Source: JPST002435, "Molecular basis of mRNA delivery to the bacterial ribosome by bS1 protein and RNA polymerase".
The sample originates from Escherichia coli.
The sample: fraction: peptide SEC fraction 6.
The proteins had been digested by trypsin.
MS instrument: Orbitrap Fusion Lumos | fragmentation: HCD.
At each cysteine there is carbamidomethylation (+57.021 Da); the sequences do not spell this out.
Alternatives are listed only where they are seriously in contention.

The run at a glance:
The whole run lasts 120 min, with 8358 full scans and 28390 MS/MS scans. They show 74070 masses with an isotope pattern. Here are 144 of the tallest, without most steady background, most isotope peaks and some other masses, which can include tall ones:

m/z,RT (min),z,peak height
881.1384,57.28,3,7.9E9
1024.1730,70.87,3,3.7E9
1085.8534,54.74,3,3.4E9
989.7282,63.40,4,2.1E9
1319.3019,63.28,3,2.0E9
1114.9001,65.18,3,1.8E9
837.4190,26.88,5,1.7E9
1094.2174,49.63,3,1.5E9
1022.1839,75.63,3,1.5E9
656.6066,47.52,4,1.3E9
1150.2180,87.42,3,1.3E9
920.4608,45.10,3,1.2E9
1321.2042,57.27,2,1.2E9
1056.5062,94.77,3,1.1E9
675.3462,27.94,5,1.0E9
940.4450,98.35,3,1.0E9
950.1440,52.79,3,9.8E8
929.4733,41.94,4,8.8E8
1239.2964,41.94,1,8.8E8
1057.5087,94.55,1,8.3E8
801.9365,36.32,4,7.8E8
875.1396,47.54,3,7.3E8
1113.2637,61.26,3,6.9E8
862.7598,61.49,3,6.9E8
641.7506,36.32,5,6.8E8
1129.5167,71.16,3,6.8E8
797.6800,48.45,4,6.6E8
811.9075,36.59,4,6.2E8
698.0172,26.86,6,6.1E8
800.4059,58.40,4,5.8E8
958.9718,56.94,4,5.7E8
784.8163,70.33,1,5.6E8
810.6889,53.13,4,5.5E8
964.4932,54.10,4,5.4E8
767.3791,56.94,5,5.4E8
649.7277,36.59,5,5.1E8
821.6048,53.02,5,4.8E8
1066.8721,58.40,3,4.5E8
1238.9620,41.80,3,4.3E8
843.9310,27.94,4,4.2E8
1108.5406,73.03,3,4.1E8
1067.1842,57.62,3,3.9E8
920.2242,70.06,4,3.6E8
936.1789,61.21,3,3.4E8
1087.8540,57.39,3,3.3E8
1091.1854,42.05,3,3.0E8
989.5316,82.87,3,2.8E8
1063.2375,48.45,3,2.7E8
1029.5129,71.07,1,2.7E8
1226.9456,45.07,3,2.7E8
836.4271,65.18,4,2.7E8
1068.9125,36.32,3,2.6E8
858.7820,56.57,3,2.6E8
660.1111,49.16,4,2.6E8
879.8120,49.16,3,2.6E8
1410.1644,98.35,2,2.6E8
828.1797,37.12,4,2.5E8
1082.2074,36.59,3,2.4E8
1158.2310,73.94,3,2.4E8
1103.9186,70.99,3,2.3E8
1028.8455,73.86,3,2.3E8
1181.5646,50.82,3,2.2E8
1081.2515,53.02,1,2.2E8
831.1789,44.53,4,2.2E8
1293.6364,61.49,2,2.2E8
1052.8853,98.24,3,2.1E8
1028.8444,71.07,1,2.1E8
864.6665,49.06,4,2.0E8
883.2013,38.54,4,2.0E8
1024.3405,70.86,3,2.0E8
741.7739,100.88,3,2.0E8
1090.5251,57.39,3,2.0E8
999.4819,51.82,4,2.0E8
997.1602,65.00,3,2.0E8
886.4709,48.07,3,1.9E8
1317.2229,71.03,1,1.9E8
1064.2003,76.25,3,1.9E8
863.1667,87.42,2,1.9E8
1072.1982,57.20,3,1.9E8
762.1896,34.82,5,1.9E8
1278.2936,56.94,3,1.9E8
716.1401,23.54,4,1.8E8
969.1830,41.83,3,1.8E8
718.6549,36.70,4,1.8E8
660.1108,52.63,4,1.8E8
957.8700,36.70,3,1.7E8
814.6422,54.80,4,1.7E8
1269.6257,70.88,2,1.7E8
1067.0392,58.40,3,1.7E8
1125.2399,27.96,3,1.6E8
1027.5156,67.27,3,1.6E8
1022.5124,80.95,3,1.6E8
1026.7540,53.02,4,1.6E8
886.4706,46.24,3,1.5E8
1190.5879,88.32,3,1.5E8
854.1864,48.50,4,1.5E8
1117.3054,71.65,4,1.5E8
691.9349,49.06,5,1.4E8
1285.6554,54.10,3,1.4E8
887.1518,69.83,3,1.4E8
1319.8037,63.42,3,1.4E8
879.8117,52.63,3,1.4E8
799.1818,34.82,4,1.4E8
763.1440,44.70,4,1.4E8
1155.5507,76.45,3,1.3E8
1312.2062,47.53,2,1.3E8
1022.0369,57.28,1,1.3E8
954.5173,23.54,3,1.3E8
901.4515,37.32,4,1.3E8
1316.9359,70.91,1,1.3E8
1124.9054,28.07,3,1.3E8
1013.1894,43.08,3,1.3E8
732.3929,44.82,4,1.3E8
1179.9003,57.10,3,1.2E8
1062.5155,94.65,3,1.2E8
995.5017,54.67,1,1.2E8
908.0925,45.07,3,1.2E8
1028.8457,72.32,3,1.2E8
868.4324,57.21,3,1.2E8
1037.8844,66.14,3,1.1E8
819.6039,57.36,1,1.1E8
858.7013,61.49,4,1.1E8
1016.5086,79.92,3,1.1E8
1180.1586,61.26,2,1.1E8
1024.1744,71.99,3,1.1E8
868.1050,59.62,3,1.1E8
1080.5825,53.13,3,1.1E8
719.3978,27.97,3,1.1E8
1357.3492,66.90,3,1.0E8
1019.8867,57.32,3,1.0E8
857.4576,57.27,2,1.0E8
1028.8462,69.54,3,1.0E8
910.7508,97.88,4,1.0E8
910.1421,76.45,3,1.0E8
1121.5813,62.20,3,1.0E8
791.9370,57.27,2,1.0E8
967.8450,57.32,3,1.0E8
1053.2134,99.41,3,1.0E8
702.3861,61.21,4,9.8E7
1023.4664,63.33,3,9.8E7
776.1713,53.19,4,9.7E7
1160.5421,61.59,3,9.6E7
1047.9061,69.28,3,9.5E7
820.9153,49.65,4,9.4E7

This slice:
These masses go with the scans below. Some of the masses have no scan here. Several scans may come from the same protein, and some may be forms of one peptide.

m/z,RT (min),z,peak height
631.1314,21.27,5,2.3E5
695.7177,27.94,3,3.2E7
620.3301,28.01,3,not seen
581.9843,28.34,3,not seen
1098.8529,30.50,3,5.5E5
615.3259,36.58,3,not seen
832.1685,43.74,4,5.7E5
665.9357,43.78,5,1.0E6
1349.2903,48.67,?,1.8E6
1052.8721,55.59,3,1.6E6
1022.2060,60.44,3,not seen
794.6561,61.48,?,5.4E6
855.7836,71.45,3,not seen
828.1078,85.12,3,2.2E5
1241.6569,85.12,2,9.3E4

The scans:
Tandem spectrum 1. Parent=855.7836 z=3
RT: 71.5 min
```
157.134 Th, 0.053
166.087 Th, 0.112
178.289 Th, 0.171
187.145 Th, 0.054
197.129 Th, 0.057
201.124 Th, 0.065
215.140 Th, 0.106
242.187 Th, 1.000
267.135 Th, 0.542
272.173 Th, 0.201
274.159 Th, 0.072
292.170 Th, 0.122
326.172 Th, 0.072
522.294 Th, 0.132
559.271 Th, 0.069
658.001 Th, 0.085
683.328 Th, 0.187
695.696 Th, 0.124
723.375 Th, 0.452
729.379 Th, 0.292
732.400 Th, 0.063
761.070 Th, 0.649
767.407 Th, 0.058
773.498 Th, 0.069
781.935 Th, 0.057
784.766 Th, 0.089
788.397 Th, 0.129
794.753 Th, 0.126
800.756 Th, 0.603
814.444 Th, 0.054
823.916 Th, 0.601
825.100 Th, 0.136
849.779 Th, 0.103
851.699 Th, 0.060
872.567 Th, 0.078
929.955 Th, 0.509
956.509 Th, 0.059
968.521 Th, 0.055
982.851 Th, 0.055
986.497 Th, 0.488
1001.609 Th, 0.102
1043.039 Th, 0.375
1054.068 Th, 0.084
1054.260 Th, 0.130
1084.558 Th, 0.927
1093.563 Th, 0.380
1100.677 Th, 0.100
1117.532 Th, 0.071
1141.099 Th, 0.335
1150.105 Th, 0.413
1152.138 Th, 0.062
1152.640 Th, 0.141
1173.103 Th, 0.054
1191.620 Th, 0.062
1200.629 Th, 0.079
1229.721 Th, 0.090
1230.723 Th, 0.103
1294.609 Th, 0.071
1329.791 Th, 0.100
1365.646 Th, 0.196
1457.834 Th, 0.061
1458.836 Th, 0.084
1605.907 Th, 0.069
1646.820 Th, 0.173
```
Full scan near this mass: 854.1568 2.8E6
Ion assignments:
ion	m/z
y1 +F	166.087
y2 +T	267.135
b11	1294.609
b12 +A	1365.646
b12 2+	683.328
b14 2+ +PL	788.397
b15 +A	1646.820
b15 2+	823.916
b17 2+ +PD	929.955
b18 2+ +L	986.497
b19 2+ +L	1043.039
b20 2+ +T	1093.563
b21 2+ +I	1150.105
b22 2+ +T	1200.629
b20-H2O 2+	1084.558
b21-H2O 2+	1141.099
b22-H2O 2+	1191.620
p-H2O 3+	849.779
internal-LT-CO	187.145
internal-LT-H2O	197.129
internal-SI	201.124
internal-LT	215.140
internal-PDL	326.172
Top hit: ILYDDAEHHSIAPLAPDLLTITF [fairly high]
From: Glutamate-pyruvate aminotransferase AlaA (alaA, P0A959)

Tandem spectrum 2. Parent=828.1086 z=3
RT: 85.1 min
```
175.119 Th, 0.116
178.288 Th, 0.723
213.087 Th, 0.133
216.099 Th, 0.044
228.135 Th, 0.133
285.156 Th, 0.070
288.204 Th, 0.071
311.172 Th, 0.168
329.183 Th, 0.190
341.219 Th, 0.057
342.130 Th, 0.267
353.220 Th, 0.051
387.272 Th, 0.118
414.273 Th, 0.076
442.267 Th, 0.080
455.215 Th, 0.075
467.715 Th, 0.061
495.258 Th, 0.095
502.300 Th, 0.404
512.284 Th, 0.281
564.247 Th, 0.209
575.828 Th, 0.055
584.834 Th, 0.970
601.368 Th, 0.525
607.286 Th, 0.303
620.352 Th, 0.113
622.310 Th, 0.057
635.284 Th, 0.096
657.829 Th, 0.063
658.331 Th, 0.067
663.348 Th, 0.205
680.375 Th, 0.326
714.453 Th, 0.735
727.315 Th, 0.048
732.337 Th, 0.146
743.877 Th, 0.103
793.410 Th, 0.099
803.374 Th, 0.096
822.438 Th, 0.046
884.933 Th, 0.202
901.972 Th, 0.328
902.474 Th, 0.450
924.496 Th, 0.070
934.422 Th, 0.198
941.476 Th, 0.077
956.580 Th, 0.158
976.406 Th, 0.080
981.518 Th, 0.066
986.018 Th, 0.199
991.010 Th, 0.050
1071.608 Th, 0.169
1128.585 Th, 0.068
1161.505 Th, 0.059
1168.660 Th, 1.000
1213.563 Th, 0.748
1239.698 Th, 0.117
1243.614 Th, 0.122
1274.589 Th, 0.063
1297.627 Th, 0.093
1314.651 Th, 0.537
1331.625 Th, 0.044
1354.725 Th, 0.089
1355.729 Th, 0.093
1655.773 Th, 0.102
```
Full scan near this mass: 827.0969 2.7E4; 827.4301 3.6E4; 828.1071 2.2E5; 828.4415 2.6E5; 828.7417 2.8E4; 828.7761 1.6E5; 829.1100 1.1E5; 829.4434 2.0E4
Ion assignments:
ion	m/z
y1 +R	175.119
y2 +I	288.204
y3 +V	387.272
y4 +D	502.300
y5 +V	601.368
y6 +L	714.453
y7 2+ +I	414.273
y8 +E	956.580
y9 +D	1071.608
y10 +P	1168.660
y10 2+	584.834
y11 +A	1239.698
y11 2+	620.352
y12 +D	1354.725
y16 2+	901.972
y18 2+ +PA	986.018
b2 +LN	228.135
b3 +I	341.219
b5 +GN	512.284
b7 +PA	680.375
b9 +PF	924.496
b10 +G	981.518
b11 +F	1128.585
b12 +D	1243.614
b13 +A	1314.651
b16 +PDE	1655.773
y10-H2O 2+	575.828
b5-NH3	495.258
b7-NH3	663.348
b13-NH3	1297.627
p-NH3 3+	822.438
internal-PD	213.087
internal-NIG	285.156
internal-PDE	342.130
internal-PDEI	455.215
internal-PFGFD	564.247
internal-PFGFDA	635.284
y16 2+ isotope	902.474
y12 isotope	1355.729
Top hit: LNIGNPAPFGFDAPDEILVDVIR [high]
From: Glutamate-pyruvate aminotransferase AlaA (alaA, P0A959)

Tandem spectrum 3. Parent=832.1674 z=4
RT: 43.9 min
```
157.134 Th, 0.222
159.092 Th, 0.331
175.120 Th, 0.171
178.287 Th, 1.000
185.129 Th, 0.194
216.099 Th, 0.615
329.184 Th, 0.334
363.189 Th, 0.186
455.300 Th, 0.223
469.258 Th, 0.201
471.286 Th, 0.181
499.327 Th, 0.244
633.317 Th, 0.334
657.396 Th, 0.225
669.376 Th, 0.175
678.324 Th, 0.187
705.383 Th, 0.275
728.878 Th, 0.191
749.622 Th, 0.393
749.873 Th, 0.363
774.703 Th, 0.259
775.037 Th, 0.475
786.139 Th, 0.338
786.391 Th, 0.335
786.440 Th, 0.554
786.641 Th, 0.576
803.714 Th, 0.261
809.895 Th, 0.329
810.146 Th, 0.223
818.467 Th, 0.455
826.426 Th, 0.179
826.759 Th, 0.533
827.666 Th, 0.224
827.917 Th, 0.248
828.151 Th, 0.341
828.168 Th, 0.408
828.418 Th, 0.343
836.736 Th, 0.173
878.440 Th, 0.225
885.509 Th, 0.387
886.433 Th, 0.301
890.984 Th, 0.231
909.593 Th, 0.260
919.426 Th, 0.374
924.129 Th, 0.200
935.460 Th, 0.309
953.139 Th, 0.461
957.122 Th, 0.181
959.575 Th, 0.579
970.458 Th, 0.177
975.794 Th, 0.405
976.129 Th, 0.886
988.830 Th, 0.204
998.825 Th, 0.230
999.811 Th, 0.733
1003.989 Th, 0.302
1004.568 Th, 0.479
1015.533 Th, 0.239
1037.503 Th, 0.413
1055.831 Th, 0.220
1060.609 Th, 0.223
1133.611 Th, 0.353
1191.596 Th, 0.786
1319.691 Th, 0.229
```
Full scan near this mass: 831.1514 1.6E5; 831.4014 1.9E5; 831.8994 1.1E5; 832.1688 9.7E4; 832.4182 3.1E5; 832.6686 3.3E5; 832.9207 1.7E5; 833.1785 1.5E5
Ion assignments:
ion	m/z
y3 +SEK	363.189
y6 +TQI	705.383
y7 +L	818.467
y9 +SV	1004.568
y10 +E	1133.611
y11 +W	1319.691
y12 2+ +H	728.878
y23 3+	886.433
y24 3+ +L	924.129
y25 3+ +S	953.139
y26 3+ +H	998.825
y27 4+ +F	786.139
b2 +AL	185.129
b4 +FH	469.258
b6 +SL	669.376
b17 2+	935.460
b18 2+ +H	1003.989
b20 3+ +WE	774.703
b21 3+ +S	803.714
b22 3+ +V	836.736
a2	157.134
p-H2O 4+	827.666
p-NH3 4+	827.917
internal-QIS	329.184
imm. W	159.092
b20 3+ isotope	775.037
y27 4+ isotope	786.391
y27 4+ 2nd isotope	786.641
p-NH3 4+ isotope	828.168
p-NH3 4+ 2nd isotope	828.418
Top hit: ALFHSLPEMATRPDMTAHWESVLTQISEK [fairly high]
From: DNA topoisomerase 3 (topB, P14294)

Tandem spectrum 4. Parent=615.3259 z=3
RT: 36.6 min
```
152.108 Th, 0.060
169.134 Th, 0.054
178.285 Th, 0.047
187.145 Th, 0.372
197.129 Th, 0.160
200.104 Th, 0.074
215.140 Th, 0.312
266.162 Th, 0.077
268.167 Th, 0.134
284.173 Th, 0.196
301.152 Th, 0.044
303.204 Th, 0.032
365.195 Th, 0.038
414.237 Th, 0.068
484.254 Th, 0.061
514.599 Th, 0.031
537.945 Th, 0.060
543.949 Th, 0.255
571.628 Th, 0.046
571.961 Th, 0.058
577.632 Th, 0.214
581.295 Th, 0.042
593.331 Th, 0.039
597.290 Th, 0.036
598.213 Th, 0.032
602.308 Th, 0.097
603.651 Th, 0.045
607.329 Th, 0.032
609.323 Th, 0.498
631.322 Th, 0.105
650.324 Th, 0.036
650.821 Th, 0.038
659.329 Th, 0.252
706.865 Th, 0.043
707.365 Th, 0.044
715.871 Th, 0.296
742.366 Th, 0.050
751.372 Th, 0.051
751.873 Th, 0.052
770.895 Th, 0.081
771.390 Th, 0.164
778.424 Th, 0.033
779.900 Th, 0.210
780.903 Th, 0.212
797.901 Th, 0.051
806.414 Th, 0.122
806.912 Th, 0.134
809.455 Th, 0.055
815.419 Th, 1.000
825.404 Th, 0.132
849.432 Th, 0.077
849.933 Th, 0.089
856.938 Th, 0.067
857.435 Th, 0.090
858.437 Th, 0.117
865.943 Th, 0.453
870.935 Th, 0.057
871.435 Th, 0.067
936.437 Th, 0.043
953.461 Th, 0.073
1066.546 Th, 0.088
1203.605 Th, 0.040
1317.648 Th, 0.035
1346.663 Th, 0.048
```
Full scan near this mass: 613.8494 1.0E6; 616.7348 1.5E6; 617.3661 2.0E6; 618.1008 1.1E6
Ion assignments:
ion	m/z
y2 +HK	284.173
y4 +AE	484.254
y5 +F	631.322
y7 +GH	825.404
y8 +Q	953.461
y9 +L	1066.546
y10 +H	1203.605
y10 2+	602.308
y11 +N	1317.648
y11 2+	659.329
y12 2+ +I	715.871
y13 2+ +Q	779.900
y14 2+ +A	815.419
y14 3+	543.949
y15 2+ +T	865.943
y15 3+	577.632
b2 +LT	215.140
b4 +AQ	414.237
b7 +INH	778.424
b11 2+	607.329
b14 2+ +FAE	780.903
b15 2+ +H	849.432
y2-H2O	266.162
y8-NH3	936.437
y11-H2O 2+	650.324
y11-NH3 2+	650.821
y12-H2O 2+	706.865
y13-H2O 2+	770.895
y13-NH3 2+	771.390
y14-H2O 2+	806.414
y14-NH3 2+	806.912
y15-H2O 2+	856.938
y15-NH3 2+	857.435
b2-H2O	197.129
b3-H2O	268.167
a2	187.145
p-H2O 3+	609.323
internal-AQ	200.104
internal-TAQ	301.152
internal-INH	365.195
y12-H2O 2+ isotope	707.365
b15 2+ isotope	849.933
Top hit: LTAQINHLQGHFAEHK [high]
From: Small ribosomal subunit protein uS15 (rpsO, Q8X9M2)

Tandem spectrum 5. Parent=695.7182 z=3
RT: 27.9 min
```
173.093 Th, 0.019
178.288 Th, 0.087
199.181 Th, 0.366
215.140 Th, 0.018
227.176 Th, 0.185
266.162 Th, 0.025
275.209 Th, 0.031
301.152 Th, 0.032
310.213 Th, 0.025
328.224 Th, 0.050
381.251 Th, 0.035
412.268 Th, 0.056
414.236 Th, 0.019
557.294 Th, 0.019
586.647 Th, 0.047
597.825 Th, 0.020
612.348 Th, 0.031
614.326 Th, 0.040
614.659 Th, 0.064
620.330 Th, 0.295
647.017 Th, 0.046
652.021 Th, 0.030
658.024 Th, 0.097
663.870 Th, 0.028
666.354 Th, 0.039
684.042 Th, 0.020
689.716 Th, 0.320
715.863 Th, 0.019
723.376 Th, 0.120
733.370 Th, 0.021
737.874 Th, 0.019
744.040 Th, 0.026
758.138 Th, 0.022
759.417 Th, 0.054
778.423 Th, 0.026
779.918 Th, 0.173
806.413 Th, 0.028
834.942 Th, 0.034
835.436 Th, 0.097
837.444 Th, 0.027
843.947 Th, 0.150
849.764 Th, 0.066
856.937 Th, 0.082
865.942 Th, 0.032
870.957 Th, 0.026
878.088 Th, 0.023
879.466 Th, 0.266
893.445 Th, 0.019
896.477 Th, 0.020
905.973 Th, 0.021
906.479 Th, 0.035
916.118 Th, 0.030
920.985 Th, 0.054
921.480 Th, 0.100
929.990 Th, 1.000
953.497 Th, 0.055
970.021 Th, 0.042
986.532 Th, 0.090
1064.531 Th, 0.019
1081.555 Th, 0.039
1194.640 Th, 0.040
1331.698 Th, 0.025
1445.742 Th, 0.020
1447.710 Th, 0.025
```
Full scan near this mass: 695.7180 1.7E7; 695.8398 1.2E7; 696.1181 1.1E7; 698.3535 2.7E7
Against scan 4, the neutral mass is about 241.18 Da heavier. Shifted by that mass, divided by the ion's charge: scan 4's b15 2+ to 970.021 (b17 2+ here), y8 to 1194.640 (y10 here), y11 2+ to 779.918 (y13 2+ here), y15 2+ to 986.532 (y17 2+ here), y15 3+ to 658.024 (y17 3+ here).
Ion assignments:
ion	m/z
y2 +KK	275.209
y3 +H	412.268
y5 +AE	612.348
y6 +F	759.417
y7 +H	896.477
y8 +G	953.497
y9 +Q	1081.555
y10 +L	1194.640
y10 2+	597.825
y11 +H	1331.698
y11 2+	666.354
y12 +N	1445.742
y12 2+	723.376
y13 2+ +I	779.918
y14 2+ +Q	843.947
y15 2+ +A	879.466
y15 3+	586.647
y16 2+ +T	929.990
y16 3+	620.330
y17 2+ +L	986.532
y17 3+	658.024
b2 +LL	227.176
b3 +T	328.224
b12 2+	663.870
b15 2+ +FAE	837.444
b16 2+ +H	905.973
b17 2+ +K	970.021
y9-NH3	1064.531
y14-H2O 2+	834.942
y14-NH3 2+	835.436
y15-NH3 2+	870.957
y16-H2O 2+	920.985
y16-NH3 2+	921.480
b3-H2O	310.213
b4-H2O	381.251
a2	199.181
p-H2O 3+	689.716
internal-TA	173.093
internal-LT	215.140
internal-HK	266.162
internal-TAQ	301.152
internal-LTAQ	414.236
b16 2+ isotope	906.479
Top hit: LLTAQINHLQGHFAEHKK [high]
From: Small ribosomal subunit protein uS15 (rpsO, Q8X9M2)

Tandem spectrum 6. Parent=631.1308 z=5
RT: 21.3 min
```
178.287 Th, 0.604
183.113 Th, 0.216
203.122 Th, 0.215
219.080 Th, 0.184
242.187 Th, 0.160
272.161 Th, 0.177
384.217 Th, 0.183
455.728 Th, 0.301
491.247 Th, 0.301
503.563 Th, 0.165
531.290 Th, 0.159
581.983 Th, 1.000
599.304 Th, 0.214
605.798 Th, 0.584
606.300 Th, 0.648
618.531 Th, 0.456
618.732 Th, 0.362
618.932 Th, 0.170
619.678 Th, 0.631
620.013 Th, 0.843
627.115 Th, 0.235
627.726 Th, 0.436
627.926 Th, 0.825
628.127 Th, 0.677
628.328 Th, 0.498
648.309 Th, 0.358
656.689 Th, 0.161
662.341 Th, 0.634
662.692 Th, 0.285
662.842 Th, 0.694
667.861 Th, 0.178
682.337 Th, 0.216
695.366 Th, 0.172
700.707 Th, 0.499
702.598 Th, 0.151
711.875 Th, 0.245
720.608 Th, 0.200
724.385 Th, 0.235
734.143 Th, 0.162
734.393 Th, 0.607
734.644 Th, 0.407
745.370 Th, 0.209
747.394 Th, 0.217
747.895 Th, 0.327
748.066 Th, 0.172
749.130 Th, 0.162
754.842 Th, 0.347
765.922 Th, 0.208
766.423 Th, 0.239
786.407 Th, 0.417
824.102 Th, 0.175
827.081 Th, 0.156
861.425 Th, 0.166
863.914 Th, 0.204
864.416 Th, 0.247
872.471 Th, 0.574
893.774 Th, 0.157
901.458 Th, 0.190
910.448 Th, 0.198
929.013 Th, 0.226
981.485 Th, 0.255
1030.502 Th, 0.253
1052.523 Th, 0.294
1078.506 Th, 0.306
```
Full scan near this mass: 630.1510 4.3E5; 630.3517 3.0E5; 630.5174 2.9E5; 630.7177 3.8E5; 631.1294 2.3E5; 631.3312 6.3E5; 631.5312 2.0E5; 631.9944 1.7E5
Ion assignments:
ion	m/z
y17 2+	872.471
y17 3+	581.983
y18 2+ +L	929.013
y18 3+	619.678
y19 3+ +E	662.692
y20 3+ +N	700.707
y21 3+ +A	724.385
y22 3+ +A	748.066
y23 3+ +D	786.407
y24 3+ +I	824.102
b2 +AM(+15.99)	219.080
b6	682.337
b8 +ID	910.448
b8 2+	455.728
b9 +A	981.485
b9 2+	491.247
b10 +A	1052.523
b12 2+ +NE	648.309
y2-H2O	242.187
b17-NH3 2+	864.416
p-NH3 5+	627.726
y18 3+ isotope	620.013
p-NH3 5+ isotope	627.926
p-NH3 5+ 2nd isotope	628.127
p-NH3 5+ 3rd isotope	628.328
Top hit: AM(+15.99)VQHVIDAANELGAAHVHLVYGHGGDLLK [fairly high]
From: Bifunctional protein GlmU (glmU, P0ACC8)

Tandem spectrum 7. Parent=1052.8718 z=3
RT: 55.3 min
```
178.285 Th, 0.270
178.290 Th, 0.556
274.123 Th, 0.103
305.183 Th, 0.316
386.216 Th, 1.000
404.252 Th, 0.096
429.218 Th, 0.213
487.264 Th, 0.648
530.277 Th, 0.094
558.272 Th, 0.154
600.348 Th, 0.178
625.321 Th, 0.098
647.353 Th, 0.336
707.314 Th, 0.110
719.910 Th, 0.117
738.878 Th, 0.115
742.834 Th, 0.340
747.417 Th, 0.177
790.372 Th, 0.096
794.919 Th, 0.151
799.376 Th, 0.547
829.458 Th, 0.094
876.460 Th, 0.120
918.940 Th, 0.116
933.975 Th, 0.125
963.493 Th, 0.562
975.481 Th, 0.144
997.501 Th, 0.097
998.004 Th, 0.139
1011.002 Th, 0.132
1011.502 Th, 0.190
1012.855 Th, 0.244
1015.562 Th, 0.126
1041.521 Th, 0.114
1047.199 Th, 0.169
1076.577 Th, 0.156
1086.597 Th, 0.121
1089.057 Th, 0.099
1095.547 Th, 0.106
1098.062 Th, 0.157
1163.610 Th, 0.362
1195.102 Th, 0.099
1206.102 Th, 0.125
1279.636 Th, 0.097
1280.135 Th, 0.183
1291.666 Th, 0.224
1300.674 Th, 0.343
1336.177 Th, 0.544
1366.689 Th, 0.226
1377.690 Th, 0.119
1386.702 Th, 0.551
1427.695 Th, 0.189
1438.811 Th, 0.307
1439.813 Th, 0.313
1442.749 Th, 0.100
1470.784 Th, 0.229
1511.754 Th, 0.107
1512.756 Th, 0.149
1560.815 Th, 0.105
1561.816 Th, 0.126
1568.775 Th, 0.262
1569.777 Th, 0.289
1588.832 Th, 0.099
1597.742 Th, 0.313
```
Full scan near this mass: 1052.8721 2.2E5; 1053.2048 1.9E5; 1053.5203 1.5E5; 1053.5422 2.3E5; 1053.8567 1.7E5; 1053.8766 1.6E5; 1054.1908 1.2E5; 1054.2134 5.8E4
Ion assignments:
ion	m/z
y4	386.216
y5 +T	487.264
y6 +I	600.348
y7 +F	747.417
y8 +E	876.460
y9 +S	963.493
y10 +I	1076.577
y11 +S	1163.610
y12 +Q	1291.666
y14 +GY	1511.754
y15 +G	1568.775
b2 +LC	274.123
b5 +ANV	558.272
b15	1588.832
b15 2+	794.919
b19 2+	997.501
y10-NH3 2+	530.277
b13-H2O	1386.702
b21-NH3 2+	1089.057
b26-NH3 2+	1377.690
p-NH3 3+	1047.199
b19 2+ isotope	998.004
y14 isotope	1512.756
y15 isotope	1569.777
Top hit: LCANVPAQHAIQTALGGYQSISEFITPGGR [fairly high]
From: Glutamate-pyruvate aminotransferase AlaA (alaA, P0A959)

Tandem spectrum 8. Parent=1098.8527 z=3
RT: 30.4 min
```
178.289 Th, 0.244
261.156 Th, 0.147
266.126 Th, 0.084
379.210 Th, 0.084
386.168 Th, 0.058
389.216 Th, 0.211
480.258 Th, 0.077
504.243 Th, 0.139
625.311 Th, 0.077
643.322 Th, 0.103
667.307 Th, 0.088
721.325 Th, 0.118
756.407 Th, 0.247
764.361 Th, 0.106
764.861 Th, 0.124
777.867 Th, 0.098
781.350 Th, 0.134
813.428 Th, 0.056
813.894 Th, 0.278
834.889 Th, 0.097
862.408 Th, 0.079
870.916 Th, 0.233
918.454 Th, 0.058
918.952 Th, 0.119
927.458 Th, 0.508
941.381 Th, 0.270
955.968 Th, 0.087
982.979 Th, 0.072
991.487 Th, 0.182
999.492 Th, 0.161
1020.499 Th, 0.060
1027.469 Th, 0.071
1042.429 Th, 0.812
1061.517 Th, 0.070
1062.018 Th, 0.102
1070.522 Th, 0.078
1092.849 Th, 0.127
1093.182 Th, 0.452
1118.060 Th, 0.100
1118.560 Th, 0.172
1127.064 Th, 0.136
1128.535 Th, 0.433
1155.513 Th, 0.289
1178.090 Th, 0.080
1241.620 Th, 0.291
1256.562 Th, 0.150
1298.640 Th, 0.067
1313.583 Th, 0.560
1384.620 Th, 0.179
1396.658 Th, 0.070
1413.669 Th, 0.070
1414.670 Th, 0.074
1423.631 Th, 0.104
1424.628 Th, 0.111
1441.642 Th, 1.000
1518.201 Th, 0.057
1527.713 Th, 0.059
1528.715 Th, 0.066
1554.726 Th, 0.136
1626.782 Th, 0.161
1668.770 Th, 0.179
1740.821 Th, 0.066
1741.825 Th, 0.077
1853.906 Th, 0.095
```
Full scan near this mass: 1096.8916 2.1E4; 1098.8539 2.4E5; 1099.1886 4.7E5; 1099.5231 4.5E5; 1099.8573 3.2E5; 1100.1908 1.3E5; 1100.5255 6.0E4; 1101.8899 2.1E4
Ion assignments:
ion	m/z
y2 +NK	261.156
y4 +GA	389.216
y5 +D	504.243
y6 +Y	667.307
y7 +N	781.350
y8 +C	941.381
y9 +T	1042.429
y10 +I	1155.513
y11 +T	1256.562
y12 +G	1313.583
y13 +A	1384.620
y14 +G	1441.642
y14 2+	721.325
y15 +I	1554.726
y15 2+	777.867
y16 +N	1668.770
y16 2+	834.889
y20 2+	1027.469
b3 +AGH	266.126
b4 +L	379.210
b5 +T	480.258
b6 +Y	643.322
b7 +L	756.407
b8 +G	813.428
b10 +DA	999.492
b11 +E	1128.535
b12 +I	1241.620
b13 +G	1298.640
b14 +D	1413.669
b15 +N	1527.713
b15 2+	764.361
b16 +V	1626.782
b16 2+	813.894
b17 +N	1740.821
b17 2+	870.916
b18 +I	1853.906
b18 2+	927.458
b19 2+ +G	955.968
b20 2+ +A	991.487
b22 2+ +GT	1070.522
b23 2+ +I	1127.064
y14-H2O	1423.631
y14-NH3	1424.628
b6-H2O	625.311
b17-NH3 2+	862.408
b18-H2O 2+	918.454
b18-NH3 2+	918.952
b20-NH3 2+	982.979
b22-H2O 2+	1061.517
b22-NH3 2+	1062.018
b23-H2O 2+	1118.060
b23-NH3 2+	1118.560
p-H2O 3+	1092.849
p-NH3 3+	1093.182
internal-GDNV	386.168
b15 2+ isotope	764.861
b14 isotope	1414.670
b15 isotope	1528.715
b17 isotope	1741.825
Top hit: AGHLTYLGDAEIGDNVNIGAGTITCNYDGANK [high]
From: Bifunctional protein GlmU (glmU, P0ACC8)

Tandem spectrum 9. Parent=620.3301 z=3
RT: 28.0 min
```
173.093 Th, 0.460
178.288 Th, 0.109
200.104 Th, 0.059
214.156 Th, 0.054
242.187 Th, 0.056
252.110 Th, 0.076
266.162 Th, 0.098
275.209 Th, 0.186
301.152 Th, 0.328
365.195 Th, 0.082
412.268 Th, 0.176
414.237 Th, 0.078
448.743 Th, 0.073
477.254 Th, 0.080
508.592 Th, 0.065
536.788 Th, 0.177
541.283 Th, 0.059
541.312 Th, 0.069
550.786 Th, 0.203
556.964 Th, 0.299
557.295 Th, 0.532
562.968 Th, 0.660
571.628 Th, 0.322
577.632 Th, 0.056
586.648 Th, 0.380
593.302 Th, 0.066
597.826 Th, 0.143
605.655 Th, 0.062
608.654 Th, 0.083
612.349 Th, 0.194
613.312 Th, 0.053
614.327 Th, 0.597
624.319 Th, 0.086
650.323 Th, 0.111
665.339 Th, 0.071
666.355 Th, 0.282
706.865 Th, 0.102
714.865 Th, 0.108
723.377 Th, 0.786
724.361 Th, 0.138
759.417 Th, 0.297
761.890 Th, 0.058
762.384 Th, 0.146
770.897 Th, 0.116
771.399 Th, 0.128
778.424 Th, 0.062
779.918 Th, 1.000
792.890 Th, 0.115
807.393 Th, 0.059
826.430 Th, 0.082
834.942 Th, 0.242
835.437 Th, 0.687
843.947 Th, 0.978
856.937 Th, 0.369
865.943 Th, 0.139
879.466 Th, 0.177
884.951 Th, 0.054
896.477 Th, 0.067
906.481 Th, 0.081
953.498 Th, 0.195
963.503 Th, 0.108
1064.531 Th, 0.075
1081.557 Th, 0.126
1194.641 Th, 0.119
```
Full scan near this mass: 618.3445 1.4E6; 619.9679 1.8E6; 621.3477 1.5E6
Relative to scan 5, this peptide measures about 226.16 Da lighter. The peaks in common include that scan's y10, y10 2+, y11 2+, y12 2+, y13 2+, y14 2+, y15 2+ and y15 3+. Shifted by that mass, divided by the ion's charge: scan 5's b12 2+ to 550.786 (b10 2+ here), b15 2+ to 724.361 (b13 2+ here), b16 2+ to 792.890 (b14 2+ here), b17 2+ to 856.937 (b15 2+ here).
Ion assignments:
ion	m/z
y2 +KK	275.209
y3 +H	412.268
y4 +E	541.312
y5 +A	612.349
y6 +F	759.417
y7 +H	896.477
y7 2+	448.743
y8 +G	953.498
y8 2+	477.254
y9 +Q	1081.557
y9 2+	541.283
y10 +L	1194.641
y10 2+	597.826
y11 2+ +H	666.355
y12 2+ +N	723.377
y13 2+ +I	779.918
y14 2+ +Q	843.947
y14 3+	562.968
y15 2+ +A	879.466
y15 3+	586.648
b2 +TA	173.093
b3 +Q	301.152
b4 +I	414.237
b6 +NH	665.339
b7 +L	778.424
b8 +Q	906.481
b9 +G	963.503
b10 2+ +H	550.786
b11 2+ +F	624.319
b13 2+ +AE	724.361
b14 2+ +H	792.890
b15 2+ +K	856.937
y9-NH3	1064.531
y12-NH3 2+	714.865
y13-NH3 2+	771.399
y14-H2O 2+	834.942
y14-NH3 2+	835.437
p-H2O 3+	614.327
internal-AQ	200.104
internal-NH	252.110
internal-HK	266.162
internal-INH	365.195
Top hit: TAQINHLQGHFAEHKK [high]
From: Small ribosomal subunit protein uS15 (rpsO, Q8X9M2)

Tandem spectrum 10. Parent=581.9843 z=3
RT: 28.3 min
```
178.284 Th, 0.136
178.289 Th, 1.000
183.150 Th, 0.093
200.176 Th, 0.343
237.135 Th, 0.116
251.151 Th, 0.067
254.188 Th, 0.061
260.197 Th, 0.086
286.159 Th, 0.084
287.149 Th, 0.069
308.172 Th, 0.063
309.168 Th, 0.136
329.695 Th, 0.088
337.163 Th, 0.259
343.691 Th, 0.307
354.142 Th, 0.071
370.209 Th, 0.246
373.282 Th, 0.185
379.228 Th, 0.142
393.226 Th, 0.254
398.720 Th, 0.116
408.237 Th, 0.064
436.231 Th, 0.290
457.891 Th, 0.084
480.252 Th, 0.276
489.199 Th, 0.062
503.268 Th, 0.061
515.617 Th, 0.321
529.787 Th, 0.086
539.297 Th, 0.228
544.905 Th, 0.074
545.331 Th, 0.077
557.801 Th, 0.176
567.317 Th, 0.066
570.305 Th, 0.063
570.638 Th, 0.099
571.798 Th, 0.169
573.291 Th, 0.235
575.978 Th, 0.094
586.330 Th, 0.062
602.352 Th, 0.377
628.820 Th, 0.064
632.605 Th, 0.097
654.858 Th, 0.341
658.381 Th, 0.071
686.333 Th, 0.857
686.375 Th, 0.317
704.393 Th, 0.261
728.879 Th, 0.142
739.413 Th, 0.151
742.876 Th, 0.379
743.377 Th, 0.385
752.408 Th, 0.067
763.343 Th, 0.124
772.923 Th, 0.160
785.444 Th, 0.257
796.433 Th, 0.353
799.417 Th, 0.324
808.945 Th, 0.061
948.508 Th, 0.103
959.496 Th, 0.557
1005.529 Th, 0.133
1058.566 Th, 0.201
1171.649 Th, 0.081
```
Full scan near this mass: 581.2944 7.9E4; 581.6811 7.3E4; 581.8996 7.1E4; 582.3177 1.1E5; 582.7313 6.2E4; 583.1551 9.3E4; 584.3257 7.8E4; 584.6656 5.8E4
Ion assignments:
ion	m/z
y2 +LK	260.197
y3 +L	373.282
y5 +GD	545.331
y6 +G	602.352
y7 +H	739.413
y7 2+	370.209
y8 +G	796.433
y8 2+	398.720
y9 +Y	959.496
y9 2+	480.252
y10 +V	1058.566
y10 2+	529.787
y11 +L	1171.649
y11 2+	586.330
y12 2+ +H	654.858
y13 2+ +V	704.393
y14 2+ +H	772.923
y14 3+	515.617
y15 3+ +A	539.297
b4	337.163
b5 +V	436.231
b6 +H	573.291
b6 2+	287.149
b7 +L	686.375
b7 2+	343.691
b8 +V	785.444
b8 2+	393.226
b9 +Y	948.508
b10 +G	1005.529
b10 2+	503.268
b11 2+ +H	571.798
b13 2+ +GG	628.820
b14 2+ +D	686.333
b15 2+ +L	742.876
b16 2+ +L	799.417
a4	309.168
a5	408.237
a7	658.381
p-H2O 3+	575.978
internal-HV	237.135
internal-HL	251.151
internal-AHV	308.172
b15 2+ isotope	743.377
Top hit: GAAHVHLVYGHGGDLLK [high]
From: Bifunctional protein GlmU (glmU, P0ACC8)

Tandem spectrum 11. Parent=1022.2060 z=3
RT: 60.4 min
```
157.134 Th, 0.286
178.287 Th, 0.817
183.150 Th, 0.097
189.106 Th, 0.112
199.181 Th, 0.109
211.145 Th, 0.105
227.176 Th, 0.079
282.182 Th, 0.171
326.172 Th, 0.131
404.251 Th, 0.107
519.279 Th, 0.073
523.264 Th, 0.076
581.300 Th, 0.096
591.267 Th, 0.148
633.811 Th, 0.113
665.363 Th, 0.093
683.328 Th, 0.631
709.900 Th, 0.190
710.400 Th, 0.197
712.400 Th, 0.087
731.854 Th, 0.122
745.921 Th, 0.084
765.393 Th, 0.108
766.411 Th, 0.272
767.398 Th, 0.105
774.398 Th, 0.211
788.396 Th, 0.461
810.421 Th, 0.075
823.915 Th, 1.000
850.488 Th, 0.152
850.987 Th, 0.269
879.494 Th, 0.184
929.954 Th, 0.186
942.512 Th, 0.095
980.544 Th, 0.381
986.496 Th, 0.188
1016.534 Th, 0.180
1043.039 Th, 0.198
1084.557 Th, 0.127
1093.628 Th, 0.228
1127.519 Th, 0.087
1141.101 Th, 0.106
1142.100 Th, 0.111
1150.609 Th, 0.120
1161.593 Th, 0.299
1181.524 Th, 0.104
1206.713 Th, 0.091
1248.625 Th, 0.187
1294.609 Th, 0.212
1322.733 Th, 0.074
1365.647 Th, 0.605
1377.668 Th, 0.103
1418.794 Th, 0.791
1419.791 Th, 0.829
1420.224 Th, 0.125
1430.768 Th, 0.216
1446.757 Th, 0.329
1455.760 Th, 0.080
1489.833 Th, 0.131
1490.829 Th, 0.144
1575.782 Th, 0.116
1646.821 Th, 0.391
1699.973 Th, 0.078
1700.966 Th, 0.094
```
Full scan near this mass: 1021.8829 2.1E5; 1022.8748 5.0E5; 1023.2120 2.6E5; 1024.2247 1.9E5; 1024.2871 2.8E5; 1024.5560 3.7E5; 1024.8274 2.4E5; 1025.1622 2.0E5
Compared with scan 1, the neutral mass is about 499.27 Da heavier. The peaks in common include scan 1's b12, b12 2+, b14 2+, b15, b15 2+, b17 2+, b18 2+ and b19 2+. Shifted by that mass: that scan's y1 to 665.363 (y6 here), y2 to 766.411 (y7 here).
Ion assignments:
ion	m/z
y4	404.251
y6 +FN	665.363
y7 +T	766.411
y8 +I	879.494
y9 +T	980.544
y10 +L	1093.628
y11 +L	1206.713
y13 +PD	1418.794
y13 2+	709.900
y14 +A	1489.833
y16 +PL	1699.973
y16 2+	850.488
b2 +IL	227.176
b10	1181.524
b10 2+	591.267
b11 +I	1294.609
b12 +A	1365.647
b12 2+	683.328
b13 2+ +P	731.854
b14 +L	1575.782
b14 2+	788.396
b15 +A	1646.821
b15 2+	823.915
b17 2+ +PD	929.954
b18 2+ +L	986.496
b19 2+ +L	1043.039
b20-H2O 2+	1084.557
b21-H2O 2+	1141.101
a2	199.181
p-NH3 3+	1016.534
internal-PL-CO	183.150
internal-PL	211.145
internal-IAP	282.182
internal-PDL	326.172
y13 2+ isotope	710.400
y16 2+ isotope	850.987
y13 isotope	1419.791
y14 isotope	1490.829
y16 isotope	1700.966
Top hit: ILYDDAEHHSIAPLAPDLLTITFNGLSK [high]
From: Glutamate-pyruvate aminotransferase AlaA (alaA, P0A959)

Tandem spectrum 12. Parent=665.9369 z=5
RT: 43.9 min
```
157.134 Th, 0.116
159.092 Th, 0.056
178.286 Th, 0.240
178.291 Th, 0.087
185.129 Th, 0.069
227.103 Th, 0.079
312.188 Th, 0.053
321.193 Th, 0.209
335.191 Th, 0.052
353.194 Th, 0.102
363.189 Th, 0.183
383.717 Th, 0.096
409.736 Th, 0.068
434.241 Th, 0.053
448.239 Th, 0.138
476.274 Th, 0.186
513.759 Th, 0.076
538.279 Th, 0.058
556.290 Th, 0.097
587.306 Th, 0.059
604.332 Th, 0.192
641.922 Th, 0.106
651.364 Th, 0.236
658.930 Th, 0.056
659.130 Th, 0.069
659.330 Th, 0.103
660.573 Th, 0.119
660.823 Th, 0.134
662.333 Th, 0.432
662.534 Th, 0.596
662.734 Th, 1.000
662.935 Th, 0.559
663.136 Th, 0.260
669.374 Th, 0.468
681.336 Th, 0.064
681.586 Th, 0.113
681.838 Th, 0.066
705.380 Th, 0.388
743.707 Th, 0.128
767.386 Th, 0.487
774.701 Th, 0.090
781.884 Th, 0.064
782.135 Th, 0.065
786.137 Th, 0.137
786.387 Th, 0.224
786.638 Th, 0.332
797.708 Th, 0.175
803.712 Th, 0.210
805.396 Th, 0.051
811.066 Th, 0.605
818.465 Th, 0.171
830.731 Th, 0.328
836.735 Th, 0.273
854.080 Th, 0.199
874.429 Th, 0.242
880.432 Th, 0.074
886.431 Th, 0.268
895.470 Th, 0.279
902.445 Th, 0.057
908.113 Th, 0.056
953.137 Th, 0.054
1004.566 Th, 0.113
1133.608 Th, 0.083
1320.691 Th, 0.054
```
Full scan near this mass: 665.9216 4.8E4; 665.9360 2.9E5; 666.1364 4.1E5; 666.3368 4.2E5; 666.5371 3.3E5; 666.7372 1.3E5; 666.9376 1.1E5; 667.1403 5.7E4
The same neutral mass as scan 3, at another charge and at about the same time. The peaks in common include scan 3's b22 3+, y3, y6, y7, y9, y10, y23 3+ and y25 3+.
Ion assignments:
ion	m/z
y3 +SEK	363.189
y4 +I	476.274
y5 +Q	604.332
y6 +T	705.380
y6 2+	353.194
y7 +L	818.465
y7 2+	409.736
y9 +SV	1004.566
y10 +E	1133.608
y19 3+	743.707
y20 3+ +A	767.386
y21 3+ +M	811.066
y22 3+ +E	854.080
y23 3+ +P	886.431
y25 3+ +SL	953.137
b2 +AL	185.129
b5 +FHS	556.290
b6 +L	669.374
b6 2+	335.191
b7 2+ +P	383.717
b8 +E	895.470
b8 2+	448.239
b9 2+ +M	513.759
b20 3+	774.701
b21 3+ +S	803.712
b22 3+ +V	836.735
b23 3+ +L	874.429
b24 3+ +T	908.113
b5-H2O	538.279
b6-H2O	651.364
a2	157.134
p-H2O 5+	662.333
p-NH3 5+	662.534
internal-PE	227.103
imm. W	159.092
p-NH3 5+ isotope	662.734
p-NH3 5+ 2nd isotope	662.935
p-NH3 5+ 3rd isotope	663.136
Top hit: ALFHSLPEMATRPDMTAHWESVLTQISEK [high]
From: DNA topoisomerase 3 (topB, P14294)

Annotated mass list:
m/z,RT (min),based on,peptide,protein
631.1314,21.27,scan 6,AM(+15.99)VQHVIDAANELGAAHVHLVYGHGGDLLK,glmU
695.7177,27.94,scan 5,LLTAQINHLQGHFAEHKK,rpsO
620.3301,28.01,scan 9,TAQINHLQGHFAEHKK,rpsO
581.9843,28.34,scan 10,GAAHVHLVYGHGGDLLK,glmU
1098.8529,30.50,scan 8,AGHLTYLGDAEIGDNVNIGAGTITCNYDGANK,glmU
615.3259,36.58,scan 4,LTAQINHLQGHFAEHK,rpsO
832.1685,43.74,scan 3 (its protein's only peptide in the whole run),ALFHSLPEMATRPDMTAHWESVLTQISEK,topB (rests on one peptide)
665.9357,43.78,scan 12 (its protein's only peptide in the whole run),ALFHSLPEMATRPDMTAHWESVLTQISEK,topB (rests on one peptide)
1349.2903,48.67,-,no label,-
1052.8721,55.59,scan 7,LCANVPAQHAIQTALGGYQSISEFITPGGR,alaA
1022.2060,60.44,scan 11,ILYDDAEHHSIAPLAPDLLTITFNGLSK,alaA
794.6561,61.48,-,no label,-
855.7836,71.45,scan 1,ILYDDAEHHSIAPLAPDLLTITF,alaA
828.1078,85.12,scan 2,LNIGNPAPFGFDAPDEILVDVIR,alaA
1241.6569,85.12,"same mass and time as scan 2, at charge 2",LNIGNPAPFGFDAPDEILVDVIR,alaA

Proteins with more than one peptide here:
- Scans 1, 2, 7 and 11: 4 peptides of Glutamate-pyruvate aminotransferase AlaA (alaA, P0A959). These scans cover residues 38-60, 213-240 and 276-305 of its 405 residues.
- Scans 4, 5 and 9: 3 peptides of Small ribosomal subunit protein uS15 (rpsO, Q8X9M2). These scans cover residues 31-48 of its 89 residues.
- Scans 6, 8 and 10: 3 peptides of Bifunctional protein GlmU (glmU, P0ACC8). These scans cover residues 34-63 and 361-392 of its 456 residues.